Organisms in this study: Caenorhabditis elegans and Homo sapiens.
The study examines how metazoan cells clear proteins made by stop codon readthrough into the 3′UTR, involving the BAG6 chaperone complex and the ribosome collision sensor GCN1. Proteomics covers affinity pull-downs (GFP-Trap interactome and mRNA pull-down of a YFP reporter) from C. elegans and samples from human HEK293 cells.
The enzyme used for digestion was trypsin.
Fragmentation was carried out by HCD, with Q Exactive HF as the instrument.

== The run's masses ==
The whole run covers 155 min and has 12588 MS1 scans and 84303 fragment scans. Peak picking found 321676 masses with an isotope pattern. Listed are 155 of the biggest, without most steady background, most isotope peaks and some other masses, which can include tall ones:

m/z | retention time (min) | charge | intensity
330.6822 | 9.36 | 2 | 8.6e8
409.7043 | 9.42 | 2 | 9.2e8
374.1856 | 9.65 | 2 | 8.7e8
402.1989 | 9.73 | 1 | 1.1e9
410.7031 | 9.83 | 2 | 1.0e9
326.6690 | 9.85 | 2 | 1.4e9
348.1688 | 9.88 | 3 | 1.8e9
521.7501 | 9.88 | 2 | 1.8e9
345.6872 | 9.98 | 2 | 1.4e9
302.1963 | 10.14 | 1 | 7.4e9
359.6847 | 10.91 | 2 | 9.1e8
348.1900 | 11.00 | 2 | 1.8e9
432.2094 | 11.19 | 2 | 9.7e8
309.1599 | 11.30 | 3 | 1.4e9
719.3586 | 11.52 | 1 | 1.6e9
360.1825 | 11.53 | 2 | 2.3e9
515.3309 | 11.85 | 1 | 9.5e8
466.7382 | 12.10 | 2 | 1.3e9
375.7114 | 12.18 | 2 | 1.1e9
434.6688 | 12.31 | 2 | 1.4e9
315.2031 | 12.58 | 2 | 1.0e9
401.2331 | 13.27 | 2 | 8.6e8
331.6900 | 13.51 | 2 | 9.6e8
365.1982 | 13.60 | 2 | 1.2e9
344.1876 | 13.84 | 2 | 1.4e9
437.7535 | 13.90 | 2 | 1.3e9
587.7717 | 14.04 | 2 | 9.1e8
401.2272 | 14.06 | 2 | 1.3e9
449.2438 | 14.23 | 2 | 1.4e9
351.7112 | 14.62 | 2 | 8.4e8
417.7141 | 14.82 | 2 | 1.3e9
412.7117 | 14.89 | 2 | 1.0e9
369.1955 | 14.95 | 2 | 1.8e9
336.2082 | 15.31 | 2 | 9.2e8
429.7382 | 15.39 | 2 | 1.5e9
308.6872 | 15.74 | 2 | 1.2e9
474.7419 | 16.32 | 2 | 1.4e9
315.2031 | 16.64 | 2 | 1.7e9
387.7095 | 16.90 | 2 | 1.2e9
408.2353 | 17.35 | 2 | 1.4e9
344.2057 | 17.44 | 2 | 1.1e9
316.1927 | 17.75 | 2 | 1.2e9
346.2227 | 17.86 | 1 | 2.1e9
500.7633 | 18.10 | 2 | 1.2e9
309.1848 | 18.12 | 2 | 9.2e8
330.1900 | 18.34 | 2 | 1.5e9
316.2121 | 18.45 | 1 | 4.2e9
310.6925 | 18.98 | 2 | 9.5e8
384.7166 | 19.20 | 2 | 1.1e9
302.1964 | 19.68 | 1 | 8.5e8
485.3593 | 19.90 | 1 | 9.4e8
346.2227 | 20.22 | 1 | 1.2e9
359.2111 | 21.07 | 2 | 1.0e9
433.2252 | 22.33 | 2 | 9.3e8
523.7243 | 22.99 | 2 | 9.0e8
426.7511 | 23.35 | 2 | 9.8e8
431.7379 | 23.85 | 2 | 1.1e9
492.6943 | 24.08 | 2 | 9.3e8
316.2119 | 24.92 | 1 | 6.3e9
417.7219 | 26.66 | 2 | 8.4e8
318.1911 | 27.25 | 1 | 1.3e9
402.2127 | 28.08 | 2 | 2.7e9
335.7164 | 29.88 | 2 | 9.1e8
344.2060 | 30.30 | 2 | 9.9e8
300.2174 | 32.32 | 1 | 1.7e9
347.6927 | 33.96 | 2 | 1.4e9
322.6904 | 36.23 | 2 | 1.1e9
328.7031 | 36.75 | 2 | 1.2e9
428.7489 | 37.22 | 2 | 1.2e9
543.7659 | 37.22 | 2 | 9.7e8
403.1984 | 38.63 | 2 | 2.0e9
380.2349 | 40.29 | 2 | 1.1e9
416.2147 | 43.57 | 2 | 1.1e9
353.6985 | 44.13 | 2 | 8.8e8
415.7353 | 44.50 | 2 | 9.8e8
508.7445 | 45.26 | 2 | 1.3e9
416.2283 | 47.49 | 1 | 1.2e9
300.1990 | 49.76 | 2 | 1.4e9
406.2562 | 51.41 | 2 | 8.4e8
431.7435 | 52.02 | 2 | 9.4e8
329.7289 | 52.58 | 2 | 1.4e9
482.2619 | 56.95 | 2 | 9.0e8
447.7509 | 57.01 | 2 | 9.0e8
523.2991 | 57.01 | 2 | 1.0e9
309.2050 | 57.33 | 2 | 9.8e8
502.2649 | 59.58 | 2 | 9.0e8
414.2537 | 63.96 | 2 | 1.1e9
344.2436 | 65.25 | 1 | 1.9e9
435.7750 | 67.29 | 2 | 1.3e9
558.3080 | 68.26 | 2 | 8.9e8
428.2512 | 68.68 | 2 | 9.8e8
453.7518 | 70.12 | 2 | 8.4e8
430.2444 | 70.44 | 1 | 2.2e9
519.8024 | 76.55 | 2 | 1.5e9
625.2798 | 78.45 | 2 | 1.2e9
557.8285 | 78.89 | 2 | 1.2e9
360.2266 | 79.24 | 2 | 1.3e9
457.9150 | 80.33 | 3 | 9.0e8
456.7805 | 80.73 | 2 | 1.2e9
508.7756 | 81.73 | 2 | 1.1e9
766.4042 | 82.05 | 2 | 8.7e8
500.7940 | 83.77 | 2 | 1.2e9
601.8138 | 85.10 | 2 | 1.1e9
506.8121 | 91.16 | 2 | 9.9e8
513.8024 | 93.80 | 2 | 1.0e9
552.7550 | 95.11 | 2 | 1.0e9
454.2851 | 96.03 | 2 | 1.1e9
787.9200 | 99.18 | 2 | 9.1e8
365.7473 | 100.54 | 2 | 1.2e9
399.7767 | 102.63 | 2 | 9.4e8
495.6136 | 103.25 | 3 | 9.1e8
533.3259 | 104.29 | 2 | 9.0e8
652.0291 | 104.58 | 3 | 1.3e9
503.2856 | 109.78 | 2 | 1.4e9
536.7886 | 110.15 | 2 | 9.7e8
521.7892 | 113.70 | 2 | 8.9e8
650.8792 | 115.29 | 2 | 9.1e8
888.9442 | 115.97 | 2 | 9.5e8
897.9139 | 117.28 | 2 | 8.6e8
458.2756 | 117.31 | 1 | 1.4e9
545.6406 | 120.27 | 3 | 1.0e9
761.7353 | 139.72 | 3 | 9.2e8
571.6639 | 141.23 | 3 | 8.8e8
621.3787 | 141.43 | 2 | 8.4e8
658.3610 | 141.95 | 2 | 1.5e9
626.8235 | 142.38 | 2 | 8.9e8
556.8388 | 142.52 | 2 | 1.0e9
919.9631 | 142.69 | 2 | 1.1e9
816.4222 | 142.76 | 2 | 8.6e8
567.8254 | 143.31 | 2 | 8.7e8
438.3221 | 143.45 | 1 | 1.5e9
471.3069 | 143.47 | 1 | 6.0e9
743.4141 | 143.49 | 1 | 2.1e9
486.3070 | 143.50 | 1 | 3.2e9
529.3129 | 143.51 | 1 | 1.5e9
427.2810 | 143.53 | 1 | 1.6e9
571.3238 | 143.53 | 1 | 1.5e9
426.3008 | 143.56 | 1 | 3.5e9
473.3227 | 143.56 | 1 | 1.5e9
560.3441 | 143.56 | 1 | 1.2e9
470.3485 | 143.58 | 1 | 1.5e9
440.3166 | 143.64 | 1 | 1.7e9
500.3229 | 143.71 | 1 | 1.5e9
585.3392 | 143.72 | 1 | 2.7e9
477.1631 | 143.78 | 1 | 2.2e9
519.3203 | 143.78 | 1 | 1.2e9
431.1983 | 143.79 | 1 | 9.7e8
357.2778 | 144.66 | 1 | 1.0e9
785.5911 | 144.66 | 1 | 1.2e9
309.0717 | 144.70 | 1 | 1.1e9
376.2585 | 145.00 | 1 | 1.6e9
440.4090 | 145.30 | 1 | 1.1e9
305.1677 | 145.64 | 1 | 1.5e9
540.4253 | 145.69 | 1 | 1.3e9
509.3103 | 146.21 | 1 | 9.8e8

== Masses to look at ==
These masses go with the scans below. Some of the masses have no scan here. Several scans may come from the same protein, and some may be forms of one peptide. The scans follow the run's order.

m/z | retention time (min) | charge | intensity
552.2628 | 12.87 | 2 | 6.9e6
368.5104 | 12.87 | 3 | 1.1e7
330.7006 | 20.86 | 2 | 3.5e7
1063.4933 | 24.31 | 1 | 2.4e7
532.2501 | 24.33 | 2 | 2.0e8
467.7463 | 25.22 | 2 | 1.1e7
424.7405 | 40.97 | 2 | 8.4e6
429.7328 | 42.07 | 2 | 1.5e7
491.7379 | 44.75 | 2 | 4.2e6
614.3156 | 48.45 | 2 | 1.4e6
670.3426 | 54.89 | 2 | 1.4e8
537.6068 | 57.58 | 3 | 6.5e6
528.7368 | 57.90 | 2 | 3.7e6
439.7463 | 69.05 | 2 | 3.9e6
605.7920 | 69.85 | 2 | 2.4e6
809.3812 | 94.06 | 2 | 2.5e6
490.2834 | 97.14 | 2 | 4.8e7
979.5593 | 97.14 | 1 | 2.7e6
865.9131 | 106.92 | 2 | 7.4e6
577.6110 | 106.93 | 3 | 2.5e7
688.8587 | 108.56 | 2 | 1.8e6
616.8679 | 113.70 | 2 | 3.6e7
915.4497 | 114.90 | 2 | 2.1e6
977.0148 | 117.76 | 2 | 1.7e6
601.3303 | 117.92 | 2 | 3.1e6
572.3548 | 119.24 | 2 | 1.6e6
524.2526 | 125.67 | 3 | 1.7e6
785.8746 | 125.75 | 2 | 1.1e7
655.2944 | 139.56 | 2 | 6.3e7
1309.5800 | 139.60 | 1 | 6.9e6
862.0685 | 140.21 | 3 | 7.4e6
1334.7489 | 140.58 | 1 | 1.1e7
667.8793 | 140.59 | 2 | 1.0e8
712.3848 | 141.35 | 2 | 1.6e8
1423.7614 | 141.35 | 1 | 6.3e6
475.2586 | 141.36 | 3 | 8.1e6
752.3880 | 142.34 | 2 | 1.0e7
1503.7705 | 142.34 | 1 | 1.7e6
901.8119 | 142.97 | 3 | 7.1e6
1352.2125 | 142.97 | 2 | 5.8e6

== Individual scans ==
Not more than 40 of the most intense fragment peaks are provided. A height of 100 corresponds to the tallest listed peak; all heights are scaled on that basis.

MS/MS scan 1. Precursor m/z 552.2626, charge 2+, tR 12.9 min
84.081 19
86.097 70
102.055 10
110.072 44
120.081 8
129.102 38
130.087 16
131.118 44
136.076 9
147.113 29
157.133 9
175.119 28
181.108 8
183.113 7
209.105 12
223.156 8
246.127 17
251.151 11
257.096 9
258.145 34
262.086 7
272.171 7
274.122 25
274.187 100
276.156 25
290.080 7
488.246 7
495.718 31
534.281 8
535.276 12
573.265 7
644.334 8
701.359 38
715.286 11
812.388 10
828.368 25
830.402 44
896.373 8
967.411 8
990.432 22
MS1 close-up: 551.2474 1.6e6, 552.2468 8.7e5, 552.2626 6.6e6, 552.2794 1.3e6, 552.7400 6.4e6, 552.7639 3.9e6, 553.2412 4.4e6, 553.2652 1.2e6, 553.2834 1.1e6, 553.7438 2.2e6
Candidate sequences: {"LC(+57.02)EGPRDEK": "99%"}
From: RRM domain-containing protein (hrpu-2, G4SPY1)
Fragment ions: 147.113 y1 | 276.156 y2 | 644.334 y5 | 701.359 y6 | 830.402 y7 | 990.432 y8 | 495.718 y8++ | 274.122 b2 | 828.368 b7 | 129.102 y1-H2O | 130.087 y1-NH3 | 258.145 y2-H2O | 812.388 y7-H2O | 246.127 a2 | 262.086 C(+57.02)E-CO internal | 290.080 C(+57.02)E internal | 84.081 imm. K-NH3 | 86.097 imm. L/I | 102.055 imm. E

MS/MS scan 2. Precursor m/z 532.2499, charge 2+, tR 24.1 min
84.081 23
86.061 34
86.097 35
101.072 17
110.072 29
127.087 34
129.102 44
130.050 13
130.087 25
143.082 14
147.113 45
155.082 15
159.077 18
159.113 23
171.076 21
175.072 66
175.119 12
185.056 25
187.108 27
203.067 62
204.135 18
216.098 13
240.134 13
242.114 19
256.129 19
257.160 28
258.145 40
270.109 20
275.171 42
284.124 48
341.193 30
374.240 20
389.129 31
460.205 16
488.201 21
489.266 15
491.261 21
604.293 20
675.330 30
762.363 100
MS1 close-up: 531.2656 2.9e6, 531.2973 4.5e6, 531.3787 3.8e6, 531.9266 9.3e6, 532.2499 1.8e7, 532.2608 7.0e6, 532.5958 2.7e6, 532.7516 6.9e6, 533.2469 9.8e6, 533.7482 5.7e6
Candidate sequences: {"DSVSADDVQK": "99%"}
From: VWFA domain-containing protein (CELE_T19D12.4, O76836)
Fragment ions: 147.113 y1 | 275.171 y2 | 374.240 y3 | 489.266 y4 | 604.293 y5 | 675.330 y6 | 762.363 y7 | 203.067 b2 | 460.205 b5 | 129.102 y1-H2O | 130.087 y1-NH3 | 257.160 y2-H2O | 258.145 y2-NH3 | 185.056 b2-H2O | 284.124 b3-H2O | 175.072 a2 | 159.077 SA internal | 159.113 SV-CO internal | 187.108 SV internal | 389.129 SADD internal | 84.081 imm. K-NH3 | 101.072 imm. Q

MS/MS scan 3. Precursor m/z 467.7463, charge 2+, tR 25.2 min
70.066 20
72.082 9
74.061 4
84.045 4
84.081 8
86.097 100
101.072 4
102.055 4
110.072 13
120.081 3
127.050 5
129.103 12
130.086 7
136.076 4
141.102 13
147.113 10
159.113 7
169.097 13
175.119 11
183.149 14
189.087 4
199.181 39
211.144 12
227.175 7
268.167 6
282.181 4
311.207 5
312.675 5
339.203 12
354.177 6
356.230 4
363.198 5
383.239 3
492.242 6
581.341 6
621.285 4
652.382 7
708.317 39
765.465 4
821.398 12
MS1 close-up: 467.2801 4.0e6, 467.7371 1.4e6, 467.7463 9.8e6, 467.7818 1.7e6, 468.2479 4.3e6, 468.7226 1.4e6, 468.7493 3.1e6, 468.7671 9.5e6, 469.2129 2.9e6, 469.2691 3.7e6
Candidate sequences: {"ILSEETSR": "99%"}
From: Putative syntaxin-3 (syx-3, Q20024)
Fragment ions: 175.119 y1 | 363.198 y3 | 492.242 y4 | 621.285 y5 | 708.317 y6 | 821.398 y7 | 227.175 b2 | 199.181 a2 | 189.087 TS internal | 74.061 imm. T | 84.045 imm. E-H2O | 86.097 imm. L/I | 102.055 imm. E

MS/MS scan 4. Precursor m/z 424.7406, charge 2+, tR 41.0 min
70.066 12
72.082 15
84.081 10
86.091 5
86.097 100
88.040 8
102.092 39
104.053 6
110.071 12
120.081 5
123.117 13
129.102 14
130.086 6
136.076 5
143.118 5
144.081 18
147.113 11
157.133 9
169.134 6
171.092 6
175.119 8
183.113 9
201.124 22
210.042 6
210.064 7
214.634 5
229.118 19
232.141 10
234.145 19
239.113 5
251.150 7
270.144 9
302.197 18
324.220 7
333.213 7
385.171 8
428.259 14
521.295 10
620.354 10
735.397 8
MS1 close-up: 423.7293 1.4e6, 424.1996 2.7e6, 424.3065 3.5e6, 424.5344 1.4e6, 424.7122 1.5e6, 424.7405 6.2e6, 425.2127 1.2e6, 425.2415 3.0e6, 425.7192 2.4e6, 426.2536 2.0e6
Candidate sequences: {"LDVSTVSK": "99%"}
From: RRM domain-containing protein (hrpu-2, G4SPY1)
Fragment ions: 147.113 y1 | 234.145 y2 | 333.213 y3 | 521.295 y5 | 620.354 y6 | 735.397 y7 | 229.118 b2 | 129.102 y1-H2O | 130.086 y1-NH3 | 201.124 a2 | 72.082 imm. V | 84.081 imm. K-NH3 | 86.097 imm. L/I | 88.040 imm. D

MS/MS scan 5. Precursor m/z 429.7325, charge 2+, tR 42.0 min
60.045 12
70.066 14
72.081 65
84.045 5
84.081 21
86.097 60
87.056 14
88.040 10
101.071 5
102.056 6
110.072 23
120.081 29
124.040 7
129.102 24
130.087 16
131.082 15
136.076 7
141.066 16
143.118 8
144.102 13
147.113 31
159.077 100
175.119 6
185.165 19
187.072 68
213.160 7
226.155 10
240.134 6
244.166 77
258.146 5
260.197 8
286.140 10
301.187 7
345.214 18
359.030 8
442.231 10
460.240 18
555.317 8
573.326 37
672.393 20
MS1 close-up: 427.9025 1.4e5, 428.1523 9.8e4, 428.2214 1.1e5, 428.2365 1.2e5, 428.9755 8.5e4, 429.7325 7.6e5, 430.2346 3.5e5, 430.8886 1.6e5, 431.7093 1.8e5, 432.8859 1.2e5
Candidate sequences: {"DAVIDTPK": "99%"}
From: VWFA domain-containing protein (CELE_T19D12.4, O76836)
Fragment ions: 147.113 y1 | 244.166 y2 | 345.214 y3 | 460.240 y4 | 573.326 y5 | 672.393 y6 | 187.072 b2 | 286.140 b3 | 129.102 y1-H2O | 130.087 y1-NH3 | 226.155 y2-H2O | 442.231 y4-H2O | 555.317 y5-H2O | 88.040 a1 | 159.077 a2 | 258.146 a3 | 185.165 VI-CO internal | 213.160 VI internal | 70.066 imm. P | 72.081 imm. V | 84.081 imm. K-NH3 | 86.097 imm. L/I

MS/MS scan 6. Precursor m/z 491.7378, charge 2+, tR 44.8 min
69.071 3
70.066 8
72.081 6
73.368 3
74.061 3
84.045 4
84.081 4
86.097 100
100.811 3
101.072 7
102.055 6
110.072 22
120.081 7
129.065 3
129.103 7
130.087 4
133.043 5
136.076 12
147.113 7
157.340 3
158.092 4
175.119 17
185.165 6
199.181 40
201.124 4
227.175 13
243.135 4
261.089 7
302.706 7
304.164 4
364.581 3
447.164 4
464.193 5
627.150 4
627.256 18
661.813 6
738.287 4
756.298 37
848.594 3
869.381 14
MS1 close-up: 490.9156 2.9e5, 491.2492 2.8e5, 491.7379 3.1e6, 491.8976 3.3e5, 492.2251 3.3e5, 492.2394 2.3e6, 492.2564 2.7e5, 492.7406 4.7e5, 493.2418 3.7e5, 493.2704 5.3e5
Candidate sequences: {"ILEYC(+57.02)ER": "98%"}
From: CaDmium Responsive (cdr-2, G5ECX9)
Fragment ions: 175.119 y1 | 304.164 y2 | 464.193 y3 | 627.256 y4 | 756.298 y5 | 869.381 y6 | 227.175 b2 | 158.092 y1-NH3 | 447.164 y3-NH3 | 738.287 y5-H2O | 199.181 a2 | 243.135 LE internal | 84.045 imm. E-H2O | 86.097 imm. L/I | 102.055 imm. E | 133.043 imm. C(cam) | 136.076 imm. Y

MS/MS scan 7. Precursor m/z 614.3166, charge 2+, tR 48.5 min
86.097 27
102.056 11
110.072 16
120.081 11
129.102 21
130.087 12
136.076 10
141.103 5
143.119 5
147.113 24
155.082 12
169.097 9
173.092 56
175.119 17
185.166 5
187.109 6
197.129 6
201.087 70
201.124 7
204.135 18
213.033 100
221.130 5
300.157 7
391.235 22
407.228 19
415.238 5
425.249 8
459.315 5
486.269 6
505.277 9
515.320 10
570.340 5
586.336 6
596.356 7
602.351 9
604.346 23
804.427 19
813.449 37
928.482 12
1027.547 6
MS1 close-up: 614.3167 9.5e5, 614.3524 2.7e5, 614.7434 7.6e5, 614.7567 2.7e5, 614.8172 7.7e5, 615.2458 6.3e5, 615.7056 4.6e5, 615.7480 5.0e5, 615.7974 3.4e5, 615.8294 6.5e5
Candidate sequences: {"AEVDPNSPTGLK": "98%"}
From: Alpha-tubulin N-acetyltransferase 2 (atat-2, Q23192)
Fragment ions: 147.113 y1 | 515.320 y5 | 602.351 y6 | 813.449 y8 | 407.228 y8++ | 928.482 y9 | 1027.547 y10 | 201.087 b2 | 300.157 b3 | 129.102 y1-H2O | 130.087 y1-NH3 | 505.277 y10-H2O++ | 173.092 a2 | 86.097 imm. L/I | 102.056 imm. E

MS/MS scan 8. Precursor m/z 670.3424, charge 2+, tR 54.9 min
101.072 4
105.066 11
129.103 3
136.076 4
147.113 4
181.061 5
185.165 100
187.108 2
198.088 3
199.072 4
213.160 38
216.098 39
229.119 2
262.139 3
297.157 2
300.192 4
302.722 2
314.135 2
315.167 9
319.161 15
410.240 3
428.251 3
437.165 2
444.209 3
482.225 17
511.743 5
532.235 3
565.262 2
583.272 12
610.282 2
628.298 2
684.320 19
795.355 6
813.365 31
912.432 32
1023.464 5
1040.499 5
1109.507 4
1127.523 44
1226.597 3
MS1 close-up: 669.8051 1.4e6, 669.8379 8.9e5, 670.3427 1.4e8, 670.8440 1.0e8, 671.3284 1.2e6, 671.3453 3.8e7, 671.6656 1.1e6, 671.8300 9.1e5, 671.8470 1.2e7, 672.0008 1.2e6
Candidate sequences: {"LVSQVETTYGDK": "99%"}
From: VWFA domain-containing protein (CELE_T19D12.4, O76836)
Fragment ions: 147.113 y1 | 262.139 y2 | 319.161 y3 | 482.225 y4 | 583.272 y5 | 684.320 y6 | 813.365 y7 | 912.432 y8 | 1040.499 y9 | 1127.523 y10 | 1226.597 y11 | 213.160 b2 | 300.192 b3 | 428.251 b4 | 129.103 y1-H2O | 565.262 y5-H2O | 795.355 y7-H2O | 1023.464 y9-NH3 | 511.743 y9-H2O++ | 1109.507 y10-H2O | 410.240 b4-H2O | 185.165 a2 | 187.108 VS internal | 198.088 SQ-H2O internal | 216.098 SQ internal | 229.119 VE internal | 297.157 VSQ-H2O internal | 315.167 VSQ internal | 437.165 TYGD internal | 444.209 SQVE internal | 101.072 imm. Q | 136.076 imm. Y

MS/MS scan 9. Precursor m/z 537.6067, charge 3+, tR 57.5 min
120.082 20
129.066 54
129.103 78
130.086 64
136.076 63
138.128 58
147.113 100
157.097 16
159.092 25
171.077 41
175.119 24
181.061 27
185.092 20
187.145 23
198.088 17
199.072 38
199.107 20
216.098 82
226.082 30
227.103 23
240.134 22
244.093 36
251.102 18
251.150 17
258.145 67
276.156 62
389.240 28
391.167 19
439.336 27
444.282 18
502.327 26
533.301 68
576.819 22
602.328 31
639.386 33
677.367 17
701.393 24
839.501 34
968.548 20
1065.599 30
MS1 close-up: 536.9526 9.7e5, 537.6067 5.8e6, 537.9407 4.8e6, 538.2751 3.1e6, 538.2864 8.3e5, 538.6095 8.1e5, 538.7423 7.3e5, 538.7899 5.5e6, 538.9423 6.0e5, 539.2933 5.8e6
Candidate sequences: {"TNENSPETVHLIEK": "99%"}
From: Solute carrier family 12 member 1 (nkcc-1, H8ESD5)
Fragment ions: 147.113 y1 | 276.156 y2 | 389.240 y3 | 502.327 y4 | 639.386 y5 | 839.501 y7 | 968.548 y8 | 1065.599 y9 | 533.301 y9++ | 576.819 y10++ | 216.098 b2 | 129.103 y1-H2O | 130.086 y1-NH3 | 258.145 y2-H2O | 198.088 b2-H2O | 199.072 b2-NH3 | 157.097 SP-CO internal | 185.092 SP internal | 199.107 PE-CO internal | 226.082 NE-H2O internal | 227.103 PE internal | 244.093 NE internal | 251.150 HL internal | 677.367 PETVHL internal

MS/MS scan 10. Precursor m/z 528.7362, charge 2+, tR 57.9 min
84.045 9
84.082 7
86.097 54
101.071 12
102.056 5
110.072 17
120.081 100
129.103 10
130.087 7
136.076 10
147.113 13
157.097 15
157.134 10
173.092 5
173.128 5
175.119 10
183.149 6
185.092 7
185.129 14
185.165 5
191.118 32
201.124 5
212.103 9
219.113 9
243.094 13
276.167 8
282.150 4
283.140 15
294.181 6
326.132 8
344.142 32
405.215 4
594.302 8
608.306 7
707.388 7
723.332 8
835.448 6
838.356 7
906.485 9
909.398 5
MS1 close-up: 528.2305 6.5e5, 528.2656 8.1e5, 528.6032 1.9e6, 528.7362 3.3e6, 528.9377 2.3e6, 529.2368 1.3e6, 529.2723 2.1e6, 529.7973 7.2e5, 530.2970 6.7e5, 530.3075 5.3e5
Candidate sequences: {"FADN(+0.98)ADQFK": "98%"}
From: VWFA domain-containing protein (CELE_T19D12.4, O76836)
Fragment ions: 147.113 y1 | 294.181 y2 | 608.306 y5 | 723.332 y6 | 838.356 y7 | 909.398 y8 | 219.113 b2 | 129.103 y1-H2O | 130.087 y1-NH3 | 405.215 y3-NH3 | 191.118 a2 | 84.045 imm. Q-NH3 | 84.082 imm. K-NH3 | 101.071 imm. Q | 120.081 imm. F

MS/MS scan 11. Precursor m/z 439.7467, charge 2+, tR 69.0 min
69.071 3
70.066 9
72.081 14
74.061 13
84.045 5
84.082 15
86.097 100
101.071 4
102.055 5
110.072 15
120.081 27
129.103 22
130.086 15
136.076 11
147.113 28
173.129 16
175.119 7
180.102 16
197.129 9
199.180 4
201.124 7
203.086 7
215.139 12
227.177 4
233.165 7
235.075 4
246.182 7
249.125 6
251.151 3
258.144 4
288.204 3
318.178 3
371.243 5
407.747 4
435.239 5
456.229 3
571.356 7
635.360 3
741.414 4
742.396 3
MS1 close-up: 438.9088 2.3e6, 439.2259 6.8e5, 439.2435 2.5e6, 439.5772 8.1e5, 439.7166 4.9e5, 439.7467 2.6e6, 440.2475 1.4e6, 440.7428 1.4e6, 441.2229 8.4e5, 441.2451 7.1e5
Candidate sequences: {"M(+15.99)MQLIVK": "60%", "MM(+15.99)QLIVK": "30%"}
Localization is not certain.
From: RRM domain-containing protein (hrpu-2, G4SPY1)
Fragment ions (top candidate): 147.113 y1 | 246.182 y2 | 129.103 y1-H2O | 130.086 y1-NH3 | 456.229 b4-CH4SO | 407.747 precursor-CH4SO++ | 72.081 imm. V | 84.045 imm. Q-NH3 | 84.082 imm. K-NH3 | 86.097 imm. L/I | 101.071 imm. Q

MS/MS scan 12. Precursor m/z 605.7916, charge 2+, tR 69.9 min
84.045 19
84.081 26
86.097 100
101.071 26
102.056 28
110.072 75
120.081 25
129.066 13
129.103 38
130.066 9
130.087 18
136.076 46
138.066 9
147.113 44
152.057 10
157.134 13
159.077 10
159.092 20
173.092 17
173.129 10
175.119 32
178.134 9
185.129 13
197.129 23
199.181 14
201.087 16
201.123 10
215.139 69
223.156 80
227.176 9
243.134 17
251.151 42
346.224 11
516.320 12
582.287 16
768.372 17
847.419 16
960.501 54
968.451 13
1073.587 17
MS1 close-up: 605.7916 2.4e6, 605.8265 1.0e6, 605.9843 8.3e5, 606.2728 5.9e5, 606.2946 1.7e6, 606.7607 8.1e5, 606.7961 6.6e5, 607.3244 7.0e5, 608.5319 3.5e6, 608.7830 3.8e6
Candidate sequences: {"EIAEWGNTYK": "90%"}
From: Spondin-1 (spon-1, Q19305)
Fragment ions: 147.113 y1 | 582.287 y5 | 768.372 y6 | 968.451 y8 | 243.134 b2 | 129.103 y1-H2O | 130.087 y1-NH3 | 102.056 a1 | 215.139 a2 | 84.045 imm. E-H2O | 84.081 imm. K-NH3 | 86.097 imm. L/I | 136.076 imm. Y | 159.092 imm. W

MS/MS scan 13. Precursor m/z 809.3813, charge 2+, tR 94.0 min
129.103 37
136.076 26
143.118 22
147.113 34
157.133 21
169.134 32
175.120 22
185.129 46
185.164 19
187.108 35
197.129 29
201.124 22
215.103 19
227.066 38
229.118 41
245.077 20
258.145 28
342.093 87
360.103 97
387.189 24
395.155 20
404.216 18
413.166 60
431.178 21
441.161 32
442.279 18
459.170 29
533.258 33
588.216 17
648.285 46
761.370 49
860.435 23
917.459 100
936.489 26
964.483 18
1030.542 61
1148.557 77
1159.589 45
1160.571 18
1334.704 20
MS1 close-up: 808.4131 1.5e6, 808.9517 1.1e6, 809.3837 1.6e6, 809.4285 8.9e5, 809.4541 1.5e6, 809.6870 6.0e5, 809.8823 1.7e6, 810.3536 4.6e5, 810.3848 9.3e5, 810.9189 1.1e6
Candidate sequences: {"EDDVELGVIDEQEK": "99%"}
From: Solute carrier family 12 member 1 (nkcc-1, H8ESD5)
Fragment ions: 147.113 y1 | 404.216 y3 | 533.258 y4 | 648.285 y5 | 761.370 y6 | 860.435 y7 | 917.459 y8 | 1030.542 y9 | 1159.589 y10 | 245.077 b2 | 360.103 b3 | 459.170 b4 | 588.216 b5 | 129.103 y1-H2O | 258.145 y2-H2O | 387.189 y3-NH3 | 227.066 b2-H2O | 342.093 b3-H2O | 441.161 b4-H2O | 431.178 a4 | 187.108 DV-CO internal | 201.124 VE-CO internal | 215.103 DV internal | 229.118 VE internal

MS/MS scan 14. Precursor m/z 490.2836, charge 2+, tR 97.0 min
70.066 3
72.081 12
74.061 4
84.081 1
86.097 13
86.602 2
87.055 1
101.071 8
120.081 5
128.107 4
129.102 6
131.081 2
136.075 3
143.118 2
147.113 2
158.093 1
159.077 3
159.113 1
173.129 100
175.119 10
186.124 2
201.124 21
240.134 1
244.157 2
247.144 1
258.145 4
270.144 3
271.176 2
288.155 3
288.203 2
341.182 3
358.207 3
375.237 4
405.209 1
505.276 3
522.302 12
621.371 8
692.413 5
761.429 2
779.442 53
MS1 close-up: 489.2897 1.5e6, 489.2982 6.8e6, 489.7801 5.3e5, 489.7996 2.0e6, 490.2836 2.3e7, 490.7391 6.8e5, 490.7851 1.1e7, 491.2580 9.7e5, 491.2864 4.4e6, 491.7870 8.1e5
Candidate sequences: {"TVSAVFSLR": "99%"}
From: VWFA domain-containing protein (CELE_T19D12.4, O76836)
Fragment ions: 175.119 y1 | 288.203 y2 | 375.237 y3 | 522.302 y4 | 621.371 y5 | 692.413 y6 | 779.442 y7 | 201.124 b2 | 288.155 b3 | 158.093 y1-NH3 | 271.176 y2-NH3 | 358.207 y3-NH3 | 505.276 y4-NH3 | 761.429 y7-H2O | 270.144 b3-H2O | 341.182 b4-H2O | 74.061 a1 | 173.129 a2 | 131.081 SA-CO internal | 159.077 SA internal | 240.134 VSA-H2O internal | 247.144 VF internal | 258.145 VSA internal | 72.081 imm. V | 86.097 imm. L/I | 120.081 imm. F

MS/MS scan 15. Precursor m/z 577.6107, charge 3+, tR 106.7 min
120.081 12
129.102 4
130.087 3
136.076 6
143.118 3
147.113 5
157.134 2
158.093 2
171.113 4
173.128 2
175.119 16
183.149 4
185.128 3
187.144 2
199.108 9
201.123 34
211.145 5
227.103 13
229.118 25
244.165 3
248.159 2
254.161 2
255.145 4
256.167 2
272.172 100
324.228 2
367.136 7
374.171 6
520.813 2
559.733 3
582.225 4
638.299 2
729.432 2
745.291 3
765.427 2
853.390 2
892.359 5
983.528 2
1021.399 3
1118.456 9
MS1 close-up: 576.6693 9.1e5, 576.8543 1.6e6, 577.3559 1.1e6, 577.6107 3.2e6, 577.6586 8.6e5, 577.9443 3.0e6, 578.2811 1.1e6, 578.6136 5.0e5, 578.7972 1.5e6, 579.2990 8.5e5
Candidate sequences: {"DLIPEFYSQHGGDPR": "90%"}
From: RRM domain-containing protein (hrpu-2, G4SPY1)
Fragment ions: 175.119 y1 | 272.172 y2 | 638.299 y6 | 853.390 y8 | 229.118 b2 | 158.093 y1-NH3 | 254.161 y2-H2O | 255.145 y2-NH3 | 201.123 a2 | 183.149 IP-CO internal | 199.108 PE-CO internal | 211.145 IP internal | 227.103 PE internal | 324.228 LIP internal | 367.136 HGGD internal | 374.171 PEF internal | 120.081 imm. F | 136.076 imm. Y

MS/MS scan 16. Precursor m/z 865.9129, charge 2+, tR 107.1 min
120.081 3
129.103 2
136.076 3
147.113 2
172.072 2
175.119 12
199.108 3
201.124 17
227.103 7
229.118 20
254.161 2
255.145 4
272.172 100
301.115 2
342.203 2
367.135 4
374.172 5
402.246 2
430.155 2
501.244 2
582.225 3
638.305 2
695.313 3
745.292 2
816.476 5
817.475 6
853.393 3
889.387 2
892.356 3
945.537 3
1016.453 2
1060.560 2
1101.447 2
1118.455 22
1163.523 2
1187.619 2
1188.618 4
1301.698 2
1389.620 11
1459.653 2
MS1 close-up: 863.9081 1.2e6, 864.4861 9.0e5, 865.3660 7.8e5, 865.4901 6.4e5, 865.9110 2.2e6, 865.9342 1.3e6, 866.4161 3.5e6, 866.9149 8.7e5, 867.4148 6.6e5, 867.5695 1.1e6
Same neutral mass as scan 15, at another charge and at about the same time. The peaks in common include that scan's b2, y1, y2, y6 and y8.
Candidate sequences: {"DLIPEFYSQHGGDPR": "99%"}
From: RRM domain-containing protein (hrpu-2, G4SPY1)
Fragment ions: 175.119 y1 | 272.172 y2 | 501.244 y5 | 638.305 y6 | 853.393 y8 | 1016.453 y9 | 1163.523 y10 | 1389.620 y12 | 695.313 y12++ | 229.118 b2 | 342.203 b3 | 1459.653 b13 | 254.161 y2-H2O | 255.145 y2-NH3 | 201.124 a2 | 199.108 PE-CO internal | 227.103 PE internal | 367.135 HGGD internal | 374.172 PEF internal | 120.081 imm. F | 136.076 imm. Y

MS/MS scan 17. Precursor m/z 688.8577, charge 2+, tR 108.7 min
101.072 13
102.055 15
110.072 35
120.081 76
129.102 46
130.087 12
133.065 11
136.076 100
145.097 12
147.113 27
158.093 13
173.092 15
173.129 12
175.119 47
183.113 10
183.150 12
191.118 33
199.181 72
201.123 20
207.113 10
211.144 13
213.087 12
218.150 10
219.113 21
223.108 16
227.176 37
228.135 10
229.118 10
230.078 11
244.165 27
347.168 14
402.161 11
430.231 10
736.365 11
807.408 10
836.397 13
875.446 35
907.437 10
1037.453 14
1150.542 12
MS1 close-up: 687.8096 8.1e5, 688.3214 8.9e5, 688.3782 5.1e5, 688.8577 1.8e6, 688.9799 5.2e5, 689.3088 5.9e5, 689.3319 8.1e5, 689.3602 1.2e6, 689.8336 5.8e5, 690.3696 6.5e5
Candidate sequences: {"LLLDDAAFDQQK": "90%"}
From: SKA complex subunit 1 (ska-1, Q9XWS0)
Fragment ions: 147.113 y1 | 736.365 y6 | 807.408 y7 | 1037.453 y9 | 1150.542 y10 | 227.176 b2 | 129.102 y1-H2O | 130.087 y1-NH3 | 199.181 a2 | 101.072 imm. Q | 120.081 imm. F

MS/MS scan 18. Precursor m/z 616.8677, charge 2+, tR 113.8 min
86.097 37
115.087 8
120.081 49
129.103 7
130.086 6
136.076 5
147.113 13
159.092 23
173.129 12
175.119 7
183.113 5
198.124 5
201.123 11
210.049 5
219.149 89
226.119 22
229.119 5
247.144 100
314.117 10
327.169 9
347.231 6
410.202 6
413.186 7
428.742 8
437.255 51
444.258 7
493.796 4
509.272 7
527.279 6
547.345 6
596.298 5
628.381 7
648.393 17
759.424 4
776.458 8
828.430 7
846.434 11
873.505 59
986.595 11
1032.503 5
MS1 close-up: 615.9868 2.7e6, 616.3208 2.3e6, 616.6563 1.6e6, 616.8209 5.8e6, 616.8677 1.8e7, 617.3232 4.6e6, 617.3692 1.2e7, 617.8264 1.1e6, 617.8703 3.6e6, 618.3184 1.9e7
Candidate sequences: {"VFLPQTTVSLK": "99%"}
From: RRM domain-containing protein (hrpu-2, G4SPY1)
Fragment ions: 147.113 y1 | 347.231 y3 | 547.345 y5 | 648.393 y6 | 776.458 y7 | 873.505 y8 | 437.255 y8++ | 986.595 y9 | 493.796 y9++ | 247.144 b2 | 129.103 y1-H2O | 130.086 y1-NH3 | 759.424 y7-NH3 | 428.742 y8-NH3++ | 219.149 a2 | 173.129 TV-CO internal | 183.113 TV-H2O internal | 198.124 PQ-CO internal | 201.123 TV internal | 226.119 PQ internal | 327.169 PQT internal | 527.279 PQTTV internal | 86.097 imm. L/I | 120.081 imm. F

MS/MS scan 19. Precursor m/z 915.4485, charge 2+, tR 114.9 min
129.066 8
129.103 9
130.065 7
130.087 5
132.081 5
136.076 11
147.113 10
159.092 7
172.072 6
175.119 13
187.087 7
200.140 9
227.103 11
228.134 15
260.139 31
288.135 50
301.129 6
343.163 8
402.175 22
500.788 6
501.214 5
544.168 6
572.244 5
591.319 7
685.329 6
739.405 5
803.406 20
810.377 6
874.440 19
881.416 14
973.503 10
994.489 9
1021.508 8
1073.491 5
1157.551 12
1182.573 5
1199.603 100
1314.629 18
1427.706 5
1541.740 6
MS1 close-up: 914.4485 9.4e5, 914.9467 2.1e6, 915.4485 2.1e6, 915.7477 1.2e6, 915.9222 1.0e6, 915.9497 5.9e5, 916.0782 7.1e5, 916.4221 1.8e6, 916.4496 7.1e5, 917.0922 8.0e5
Candidate sequences: none found

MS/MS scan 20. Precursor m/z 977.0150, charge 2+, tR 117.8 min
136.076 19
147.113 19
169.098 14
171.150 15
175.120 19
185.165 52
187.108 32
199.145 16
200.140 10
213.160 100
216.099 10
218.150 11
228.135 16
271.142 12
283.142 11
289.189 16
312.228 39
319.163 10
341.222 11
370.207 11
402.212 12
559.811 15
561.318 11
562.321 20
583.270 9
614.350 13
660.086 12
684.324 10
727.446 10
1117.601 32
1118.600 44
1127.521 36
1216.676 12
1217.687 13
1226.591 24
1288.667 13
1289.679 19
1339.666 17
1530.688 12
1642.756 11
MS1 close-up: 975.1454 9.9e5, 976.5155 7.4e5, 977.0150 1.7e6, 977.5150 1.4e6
Relative to scan 8, the neutral mass is about 613.35 Da heavier. Shared peaks include that scan's y1, y3, y5, y6, y10 and y11.
Candidate sequences: {"VLAGSK(+58.01)LVSQVETTYGDK": "70%"}
From: VWFA domain-containing protein (CELE_T19D12.4, O76836), if the peptide is right
Fragment ions: 147.113 y1 | 319.163 y3 | 583.270 y5 | 684.324 y6 | 1127.521 y10 | 1226.591 y11 | 1339.666 y12 | 213.160 b2 | 341.222 b4 | 614.350 b6 | 727.446 b7 | 562.321 b11-NH3++ | 185.165 a2 | 169.098 VS-H2O internal | 187.108 VS internal | 200.140 QV-CO internal | 216.099 SQ internal | 228.135 QV internal | 136.076 imm. Y

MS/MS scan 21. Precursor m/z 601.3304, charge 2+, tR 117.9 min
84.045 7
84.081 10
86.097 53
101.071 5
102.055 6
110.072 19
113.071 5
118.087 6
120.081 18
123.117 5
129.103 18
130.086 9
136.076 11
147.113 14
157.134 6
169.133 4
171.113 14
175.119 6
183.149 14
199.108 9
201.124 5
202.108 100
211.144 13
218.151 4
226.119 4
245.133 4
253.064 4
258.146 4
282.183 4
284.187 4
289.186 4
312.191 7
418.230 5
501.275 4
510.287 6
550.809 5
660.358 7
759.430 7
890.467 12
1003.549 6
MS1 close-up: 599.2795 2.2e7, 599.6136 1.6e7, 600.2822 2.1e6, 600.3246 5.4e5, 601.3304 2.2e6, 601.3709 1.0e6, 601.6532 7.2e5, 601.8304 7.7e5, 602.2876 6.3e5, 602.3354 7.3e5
Candidate sequences: {"TPLMVLEEAAK": "99%"}
From: DRBM domain-containing protein (rde-4, G5EBF5)
Fragment ions: 147.113 y1 | 218.151 y2 | 289.186 y3 | 418.230 y4 | 660.358 y6 | 759.430 y7 | 890.467 y8 | 1003.549 y9 | 550.809 y10++ | 199.108 b2 | 312.191 b3 | 129.103 y1-H2O | 130.086 y1-NH3 | 201.124 y2-NH3 | 171.113 a2 | 84.045 imm. E-H2O | 84.081 imm. K-NH3 | 86.097 imm. L/I | 102.055 imm. E

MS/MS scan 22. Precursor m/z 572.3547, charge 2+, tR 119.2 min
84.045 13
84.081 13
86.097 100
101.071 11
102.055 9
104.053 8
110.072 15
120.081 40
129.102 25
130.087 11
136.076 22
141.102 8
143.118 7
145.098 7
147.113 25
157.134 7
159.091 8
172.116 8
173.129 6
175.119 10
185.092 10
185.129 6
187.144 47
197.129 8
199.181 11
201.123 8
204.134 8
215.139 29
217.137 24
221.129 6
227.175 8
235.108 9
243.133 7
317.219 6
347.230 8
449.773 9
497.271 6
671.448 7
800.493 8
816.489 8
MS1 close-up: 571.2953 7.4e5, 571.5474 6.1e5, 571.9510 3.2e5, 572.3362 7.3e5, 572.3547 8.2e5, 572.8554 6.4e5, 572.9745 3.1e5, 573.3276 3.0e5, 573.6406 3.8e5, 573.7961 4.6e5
Candidate sequences: {"TLILNEITVK": "70%"}
From: DRBM domain-containing protein (rde-4, G5EBF5), if the peptide is right
Fragment ions: 147.113 y1 | 347.230 y3 | 816.489 y7 | 215.139 b2 | 129.102 y1-H2O | 130.087 y1-NH3 | 197.129 b2-H2O | 187.144 a2 | 173.129 TV-CO internal | 199.181 LI-CO internal | 201.123 TV internal | 227.175 LI internal | 243.133 EI internal | 84.045 imm. E-H2O | 84.081 imm. K-NH3 | 86.097 imm. L/I | 102.055 imm. E

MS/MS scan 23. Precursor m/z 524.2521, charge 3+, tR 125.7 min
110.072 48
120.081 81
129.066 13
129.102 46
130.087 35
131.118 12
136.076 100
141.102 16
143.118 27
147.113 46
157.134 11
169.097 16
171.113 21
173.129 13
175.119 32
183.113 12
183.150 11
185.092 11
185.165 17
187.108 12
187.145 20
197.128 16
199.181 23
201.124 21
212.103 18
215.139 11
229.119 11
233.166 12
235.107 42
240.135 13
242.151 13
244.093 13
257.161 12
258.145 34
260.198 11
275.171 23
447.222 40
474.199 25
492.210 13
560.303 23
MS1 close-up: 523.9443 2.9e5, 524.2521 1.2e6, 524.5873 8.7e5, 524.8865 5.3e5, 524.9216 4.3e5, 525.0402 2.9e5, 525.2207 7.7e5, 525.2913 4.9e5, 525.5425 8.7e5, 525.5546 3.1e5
Candidate sequences: {"DFQTIQDYLGDQK": "90%"}
From: CaDmium Responsive (cdr-2, G5ECX9)
Fragment ions: 147.113 y1 | 275.171 y2 | 447.222 y4 | 560.303 y5 | 492.210 b4 | 129.102 y1-H2O | 130.087 y1-NH3 | 257.161 y2-H2O | 258.145 y2-NH3 | 474.199 b4-H2O | 235.107 a2 | 143.118 LG-CO internal | 171.113 LG internal | 187.145 TI-CO internal | 197.128 TI-H2O internal | 215.139 TI internal | 242.151 IQ internal | 244.093 QD internal | 120.081 imm. F | 136.076 imm. Y

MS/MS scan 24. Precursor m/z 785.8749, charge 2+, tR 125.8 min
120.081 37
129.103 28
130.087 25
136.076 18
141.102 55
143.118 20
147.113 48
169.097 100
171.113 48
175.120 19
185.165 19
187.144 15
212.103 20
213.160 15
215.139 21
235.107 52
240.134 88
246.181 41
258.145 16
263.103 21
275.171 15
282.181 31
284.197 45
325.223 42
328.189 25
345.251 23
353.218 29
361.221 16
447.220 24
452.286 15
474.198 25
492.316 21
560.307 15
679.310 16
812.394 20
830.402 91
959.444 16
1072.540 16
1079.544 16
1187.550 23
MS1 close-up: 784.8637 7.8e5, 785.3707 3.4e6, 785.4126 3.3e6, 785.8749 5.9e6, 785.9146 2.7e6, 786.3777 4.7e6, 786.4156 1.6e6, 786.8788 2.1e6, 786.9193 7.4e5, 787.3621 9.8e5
The same neutral mass as scan 23, at another charge and at about the same time. Shared peaks include that scan's y1, y2, y4 and y5.
Candidate sequences: {"DFQTIQDYLGDQK": "99%"}
From: CaDmium Responsive (cdr-2, G5ECX9)
Fragment ions: 147.113 y1 | 275.171 y2 | 447.220 y4 | 560.307 y5 | 1079.544 y9 | 263.103 b2 | 129.103 y1-H2O | 130.087 y1-NH3 | 258.145 y2-NH3 | 474.198 b4-H2O | 235.107 a2 | 120.081 imm. F | 136.076 imm. Y

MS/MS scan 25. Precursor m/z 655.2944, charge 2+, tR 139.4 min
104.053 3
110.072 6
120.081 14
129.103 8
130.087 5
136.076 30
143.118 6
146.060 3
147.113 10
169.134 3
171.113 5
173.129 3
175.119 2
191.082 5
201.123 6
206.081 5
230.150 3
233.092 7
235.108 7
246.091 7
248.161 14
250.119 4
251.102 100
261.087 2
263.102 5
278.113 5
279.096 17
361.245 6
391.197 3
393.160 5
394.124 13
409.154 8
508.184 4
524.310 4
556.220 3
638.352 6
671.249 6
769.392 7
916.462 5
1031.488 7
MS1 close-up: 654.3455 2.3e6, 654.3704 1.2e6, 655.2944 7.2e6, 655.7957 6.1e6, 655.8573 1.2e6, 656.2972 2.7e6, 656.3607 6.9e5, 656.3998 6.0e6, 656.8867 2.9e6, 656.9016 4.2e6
Candidate sequences: {"DYDFMNYITK": "99%"}
From: VWFA domain-containing protein (CELE_T19D12.4, O76836)
Fragment ions: 147.113 y1 | 248.161 y2 | 361.245 y3 | 524.310 y4 | 638.352 y5 | 769.392 y6 | 916.462 y7 | 1031.488 y8 | 279.096 b2 | 394.124 b3 | 129.103 y1-H2O | 130.087 y1-NH3 | 230.150 y2-H2O | 261.087 b2-H2O | 251.102 a2 | 235.108 DF-CO internal | 246.091 MN internal | 250.119 NY-CO internal | 263.102 DF internal | 278.113 NY internal | 391.197 NYI internal | 393.160 FMN internal | 409.154 MNY internal | 508.184 DFMN internal | 556.220 FMNY internal | 104.053 imm. M | 120.081 imm. F | 136.076 imm. Y

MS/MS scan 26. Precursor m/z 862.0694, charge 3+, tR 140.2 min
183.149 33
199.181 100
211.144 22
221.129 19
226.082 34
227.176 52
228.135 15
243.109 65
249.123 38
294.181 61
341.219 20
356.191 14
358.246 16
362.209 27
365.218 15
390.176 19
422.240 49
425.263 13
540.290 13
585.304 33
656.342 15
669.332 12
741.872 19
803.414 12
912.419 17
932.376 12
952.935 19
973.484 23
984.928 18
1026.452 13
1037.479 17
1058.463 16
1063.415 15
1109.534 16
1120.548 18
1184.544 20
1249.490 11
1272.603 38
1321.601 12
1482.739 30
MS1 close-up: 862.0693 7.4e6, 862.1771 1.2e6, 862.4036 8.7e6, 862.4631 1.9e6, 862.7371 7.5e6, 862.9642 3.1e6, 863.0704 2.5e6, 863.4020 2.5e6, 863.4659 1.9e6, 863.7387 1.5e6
Candidate sequences: {"LLNQFSTQDDTHFSM(+15.99)FAYGAFK": "99%"}
From: VWFA domain-containing protein (CELE_T19D12.4, O76836)
Fragment ions: 294.181 y2 | 365.218 y3 | 422.240 y4 | 585.304 y5 | 656.342 y6 | 803.414 y7 | 1037.479 y9 | 1184.544 y10 | 1321.601 y11 | 984.928 y17++ | 1058.463 y18++ | 227.176 b2 | 341.219 b3 | 973.484 y9-CH4SO | 1120.548 y10-CH4SO | 199.181 a2 | 228.135 LN internal | 243.109 NQ internal | 356.191 LNQ internal | 390.176 NQF internal

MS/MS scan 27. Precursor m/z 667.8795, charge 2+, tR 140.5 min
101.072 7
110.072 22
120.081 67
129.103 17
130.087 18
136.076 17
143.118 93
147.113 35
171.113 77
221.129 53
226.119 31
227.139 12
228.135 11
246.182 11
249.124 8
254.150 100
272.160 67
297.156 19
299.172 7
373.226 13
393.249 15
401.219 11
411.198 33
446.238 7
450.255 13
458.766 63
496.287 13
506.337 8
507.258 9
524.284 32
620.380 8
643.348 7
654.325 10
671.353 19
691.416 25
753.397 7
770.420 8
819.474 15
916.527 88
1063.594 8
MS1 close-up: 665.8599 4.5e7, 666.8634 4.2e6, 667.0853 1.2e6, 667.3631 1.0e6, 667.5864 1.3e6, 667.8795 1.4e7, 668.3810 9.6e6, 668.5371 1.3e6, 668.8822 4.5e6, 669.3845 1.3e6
Candidate sequences: {"GITFPQANIFVK": "99%"}
From: VWFA domain-containing protein (CELE_T19D12.4, O76836)
Fragment ions: 147.113 y1 | 246.182 y2 | 393.249 y3 | 506.337 y4 | 620.380 y5 | 691.416 y6 | 819.474 y7 | 916.527 y8 | 458.766 y8++ | 1063.594 y9 | 171.113 b2 | 272.160 b3 | 129.103 y1-H2O | 130.087 y1-NH3 | 450.255 y8-NH3++ | 254.150 b3-H2O | 401.219 b4-H2O | 143.118 a2 | 221.129 TF-CO internal | 226.119 PQ internal | 228.135 NI internal | 249.124 TF internal | 297.156 PQA internal | 299.172 ANI internal | 411.198 PQAN internal | 446.238 ANIF internal | 524.284 PQANI internal | 671.353 PQANIF internal | 101.072 imm. Q | 120.081 imm. F

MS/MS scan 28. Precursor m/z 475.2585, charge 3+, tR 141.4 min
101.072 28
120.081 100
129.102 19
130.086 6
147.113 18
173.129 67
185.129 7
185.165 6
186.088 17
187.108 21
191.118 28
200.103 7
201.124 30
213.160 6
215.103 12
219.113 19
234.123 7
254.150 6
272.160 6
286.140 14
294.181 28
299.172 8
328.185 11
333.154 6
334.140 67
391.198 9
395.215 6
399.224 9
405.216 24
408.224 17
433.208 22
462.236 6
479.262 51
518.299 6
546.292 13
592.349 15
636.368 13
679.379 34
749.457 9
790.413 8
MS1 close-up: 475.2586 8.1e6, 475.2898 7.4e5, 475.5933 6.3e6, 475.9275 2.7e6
Candidate sequences: {"FADVLAQSIANFK": "99%"}
From: VWFA domain-containing protein (CELE_T19D12.4, O76836)
Fragment ions: 147.113 y1 | 294.181 y2 | 408.224 y3 | 479.262 y4 | 592.349 y5 | 679.379 y6 | 219.113 b2 | 334.140 b3 | 433.208 b4 | 546.292 b5 | 129.102 y1-H2O | 130.086 y1-NH3 | 391.198 y3-NH3 | 462.236 y4-NH3 | 790.413 y7-NH3 | 395.215 y7-H2O++ | 191.118 a2 | 405.216 a4 | 518.299 a5 | 173.129 SI-CO internal | 185.129 LA internal | 185.165 VL-CO internal | 186.088 AN internal | 187.108 DV-CO internal | 200.103 AQ internal | 201.124 SI internal | 213.160 VL internal | 215.103 DV internal | 254.150 SIA-H2O internal | 272.160 SIA internal | 286.140 ADV internal | 299.172 IAN internal | 328.185 DVL internal | 333.154 ANF internal | 399.224 ADVL internal | 101.072 imm. Q | 120.081 imm. F

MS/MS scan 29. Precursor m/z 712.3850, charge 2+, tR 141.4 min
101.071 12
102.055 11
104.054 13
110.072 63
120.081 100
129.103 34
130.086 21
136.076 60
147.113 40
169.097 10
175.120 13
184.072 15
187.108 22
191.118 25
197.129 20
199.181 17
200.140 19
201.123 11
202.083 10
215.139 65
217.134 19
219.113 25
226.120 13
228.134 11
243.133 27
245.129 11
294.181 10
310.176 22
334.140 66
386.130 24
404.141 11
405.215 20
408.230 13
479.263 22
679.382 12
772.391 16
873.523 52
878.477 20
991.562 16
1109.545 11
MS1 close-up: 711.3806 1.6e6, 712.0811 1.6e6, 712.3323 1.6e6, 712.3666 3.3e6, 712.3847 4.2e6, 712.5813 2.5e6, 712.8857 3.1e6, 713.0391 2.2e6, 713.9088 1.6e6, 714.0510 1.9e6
Same neutral mass as scan 28, at another charge and at about the same time. Recurring here: that scan's b2, b3, y1, y2, y3, y4 and y6.
Candidate sequences: {"FADVLAQSIANFK": "99%"}
From: VWFA domain-containing protein (CELE_T19D12.4, O76836)
Fragment ions: 147.113 y1 | 294.181 y2 | 408.230 y3 | 479.263 y4 | 679.382 y6 | 878.477 y8 | 991.562 y9 | 219.113 b2 | 334.140 b3 | 129.103 y1-H2O | 130.086 y1-NH3 | 191.118 a2 | 101.071 imm. Q | 120.081 imm. F

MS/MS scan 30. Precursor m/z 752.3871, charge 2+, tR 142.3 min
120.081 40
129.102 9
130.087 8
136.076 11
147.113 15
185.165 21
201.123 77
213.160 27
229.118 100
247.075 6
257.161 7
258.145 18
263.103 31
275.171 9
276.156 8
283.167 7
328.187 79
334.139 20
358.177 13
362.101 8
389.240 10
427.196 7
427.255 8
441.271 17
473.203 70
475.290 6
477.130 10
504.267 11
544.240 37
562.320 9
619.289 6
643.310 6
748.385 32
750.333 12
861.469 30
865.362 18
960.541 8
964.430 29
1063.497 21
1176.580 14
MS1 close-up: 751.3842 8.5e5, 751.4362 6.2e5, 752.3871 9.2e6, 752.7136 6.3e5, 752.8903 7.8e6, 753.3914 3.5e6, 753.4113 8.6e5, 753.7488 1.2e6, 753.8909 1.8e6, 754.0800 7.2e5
Candidate sequences: {"DIVLVVDMDDLEK": "99%"}
From: VWFA domain-containing protein (CELE_T19D12.4, O76836)
Fragment ions: 147.113 y1 | 276.156 y2 | 389.240 y3 | 504.267 y4 | 619.289 y5 | 750.333 y6 | 865.362 y7 | 964.430 y8 | 1063.497 y9 | 1176.580 y10 | 229.118 b2 | 328.187 b3 | 441.271 b4 | 129.102 y1-H2O | 130.087 y1-NH3 | 258.145 y2-H2O | 201.123 a2 | 185.165 IV-CO internal | 213.160 IV internal | 247.075 DM internal | 362.101 DMD internal | 427.255 LVVD internal | 477.130 DMDD internal

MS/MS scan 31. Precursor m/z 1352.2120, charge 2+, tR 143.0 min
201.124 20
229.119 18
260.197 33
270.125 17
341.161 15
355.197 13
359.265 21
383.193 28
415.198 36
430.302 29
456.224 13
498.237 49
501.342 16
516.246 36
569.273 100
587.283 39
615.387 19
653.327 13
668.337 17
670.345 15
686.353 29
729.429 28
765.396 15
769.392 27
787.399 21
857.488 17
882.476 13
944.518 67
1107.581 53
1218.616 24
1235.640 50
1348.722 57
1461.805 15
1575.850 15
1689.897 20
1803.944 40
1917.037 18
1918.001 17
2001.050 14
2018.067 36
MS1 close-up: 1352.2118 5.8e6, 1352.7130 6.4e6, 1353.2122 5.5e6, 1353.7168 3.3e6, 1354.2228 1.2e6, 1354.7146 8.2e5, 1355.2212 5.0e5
Candidate sequences: {"DLWTAVTLNNNIIQYSQNNAAVLK": "99%"}
From: VWFA domain-containing protein (CELE_T19D12.4, O76836)
Fragment ions: 260.197 y2 | 359.265 y3 | 430.302 y4 | 501.342 y5 | 615.387 y6 | 729.429 y7 | 857.488 y8 | 944.518 y9 | 1107.581 y10 | 1235.640 y11 | 1348.722 y12 | 1461.805 y13 | 1575.850 y14 | 1689.897 y15 | 1803.944 y16 | 1917.037 y17 | 2018.067 y18 | 229.119 b2 | 415.198 b3 | 516.246 b4 | 587.283 b5 | 686.353 b6 | 787.399 b7 | 1218.616 y11-NH3 | 2001.050 y18-NH3 | 498.237 b4-H2O | 569.273 b5-H2O | 668.337 b6-H2O | 769.392 b7-H2O | 882.476 b8-H2O | 201.124 a2 | 456.224 LNNN internal

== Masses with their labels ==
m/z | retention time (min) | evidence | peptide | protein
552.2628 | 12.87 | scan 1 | LC(+57.02)EGPRDEK | hrpu-2
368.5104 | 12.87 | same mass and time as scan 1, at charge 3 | LC(+57.02)EGPRDEK | hrpu-2
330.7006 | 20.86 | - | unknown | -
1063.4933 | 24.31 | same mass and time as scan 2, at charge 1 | DSVSADDVQK | VWFA domain-containing protein (O76836)
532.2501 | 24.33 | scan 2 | DSVSADDVQK | VWFA domain-containing protein (O76836)
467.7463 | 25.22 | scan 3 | ILSEETSR | syx-3
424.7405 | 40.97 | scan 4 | LDVSTVSK | hrpu-2
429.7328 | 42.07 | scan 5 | DAVIDTPK | VWFA domain-containing protein (O76836)
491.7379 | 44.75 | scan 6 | ILEYC(+57.02)ER | cdr-2
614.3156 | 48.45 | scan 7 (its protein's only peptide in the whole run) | AEVDPNSPTGLK | atat-2 (rests on one peptide)
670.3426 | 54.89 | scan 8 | LVSQVETTYGDK | VWFA domain-containing protein (O76836)
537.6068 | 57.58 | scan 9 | TNENSPETVHLIEK | nkcc-1
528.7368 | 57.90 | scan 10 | FADN(+0.98)ADQFK | VWFA domain-containing protein (O76836)
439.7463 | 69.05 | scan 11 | M(+15.99)MQLIVK (site uncertain) | hrpu-2
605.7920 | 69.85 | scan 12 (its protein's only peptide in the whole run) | EIAEWGNTYK | spon-1 (rests on one peptide)
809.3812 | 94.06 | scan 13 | EDDVELGVIDEQEK | nkcc-1
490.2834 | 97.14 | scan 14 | TVSAVFSLR | VWFA domain-containing protein (O76836)
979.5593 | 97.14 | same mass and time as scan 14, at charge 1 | TVSAVFSLR | VWFA domain-containing protein (O76836)
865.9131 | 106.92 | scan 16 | DLIPEFYSQHGGDPR | hrpu-2
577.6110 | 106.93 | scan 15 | DLIPEFYSQHGGDPR | hrpu-2
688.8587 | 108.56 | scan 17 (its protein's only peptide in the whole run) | LLLDDAAFDQQK | ska-1 (rests on one peptide)
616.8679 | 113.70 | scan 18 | VFLPQTTVSLK | hrpu-2
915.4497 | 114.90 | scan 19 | unknown | -
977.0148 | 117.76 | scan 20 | VLAGSK(+58.01)LVSQVETTYGDK (uncertain) | VWFA domain-containing protein (O76836), if the peptide is right
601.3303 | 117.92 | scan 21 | TPLMVLEEAAK | rde-4
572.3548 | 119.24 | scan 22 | TLILNEITVK (uncertain) | rde-4, if the peptide is right
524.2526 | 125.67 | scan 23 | DFQTIQDYLGDQK | cdr-2
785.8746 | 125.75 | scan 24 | DFQTIQDYLGDQK | cdr-2
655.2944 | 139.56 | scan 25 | DYDFMNYITK | VWFA domain-containing protein (O76836)
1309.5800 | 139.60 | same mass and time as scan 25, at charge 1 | DYDFMNYITK | VWFA domain-containing protein (O76836)
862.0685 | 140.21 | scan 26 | LLNQFSTQDDTHFSM(+15.99)FAYGAFK | VWFA domain-containing protein (O76836)
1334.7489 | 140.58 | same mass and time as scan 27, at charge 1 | GITFPQANIFVK | VWFA domain-containing protein (O76836)
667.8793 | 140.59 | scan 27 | GITFPQANIFVK | VWFA domain-containing protein (O76836)
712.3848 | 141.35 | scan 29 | FADVLAQSIANFK | VWFA domain-containing protein (O76836)
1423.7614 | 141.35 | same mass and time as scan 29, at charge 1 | FADVLAQSIANFK | VWFA domain-containing protein (O76836)
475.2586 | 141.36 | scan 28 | FADVLAQSIANFK | VWFA domain-containing protein (O76836)
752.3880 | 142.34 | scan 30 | DIVLVVDMDDLEK | VWFA domain-containing protein (O76836)
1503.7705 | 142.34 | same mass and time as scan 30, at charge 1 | DIVLVVDMDDLEK | VWFA domain-containing protein (O76836)
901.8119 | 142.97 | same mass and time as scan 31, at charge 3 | DLWTAVTLNNNIIQYSQNNAAVLK | VWFA domain-containing protein (O76836)
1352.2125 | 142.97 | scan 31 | DLWTAVTLNNNIIQYSQNNAAVLK | VWFA domain-containing protein (O76836)

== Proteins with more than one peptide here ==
- Scans 1, 4, 11, 15, 16 and 18: 5 peptides of RRM domain-containing protein (hrpu-2, G4SPY1). These scans cover residues 33-47, 86-93, 254-262, 340-350 and 369-375 of its 676 residues.
- Scans 2, 5, 8, 10, 14, 25, 26, 27, 28, 29, 30 and 31: 11 peptides of VWFA domain-containing protein (CELE_T19D12.4, O76836). These scans cover residues 101-119, 126-137, 183-195, 215-226, 240-248, 268-280, 377-384, 739-762 and 801-832 of its 1028 residues. Scan 20 may belong here too.
- Scans 6, 23 and 24: 2 peptides of CaDmium Responsive (cdr-2, G5ECX9). These scans cover residues 208-220 and 260-266 of its 278 residues.
- Scans 9 and 13: 2 peptides of Solute carrier family 12 member 1 (nkcc-1, H8ESD5). These scans cover residues 915-928 and 1007-1020 of its 1235 residues.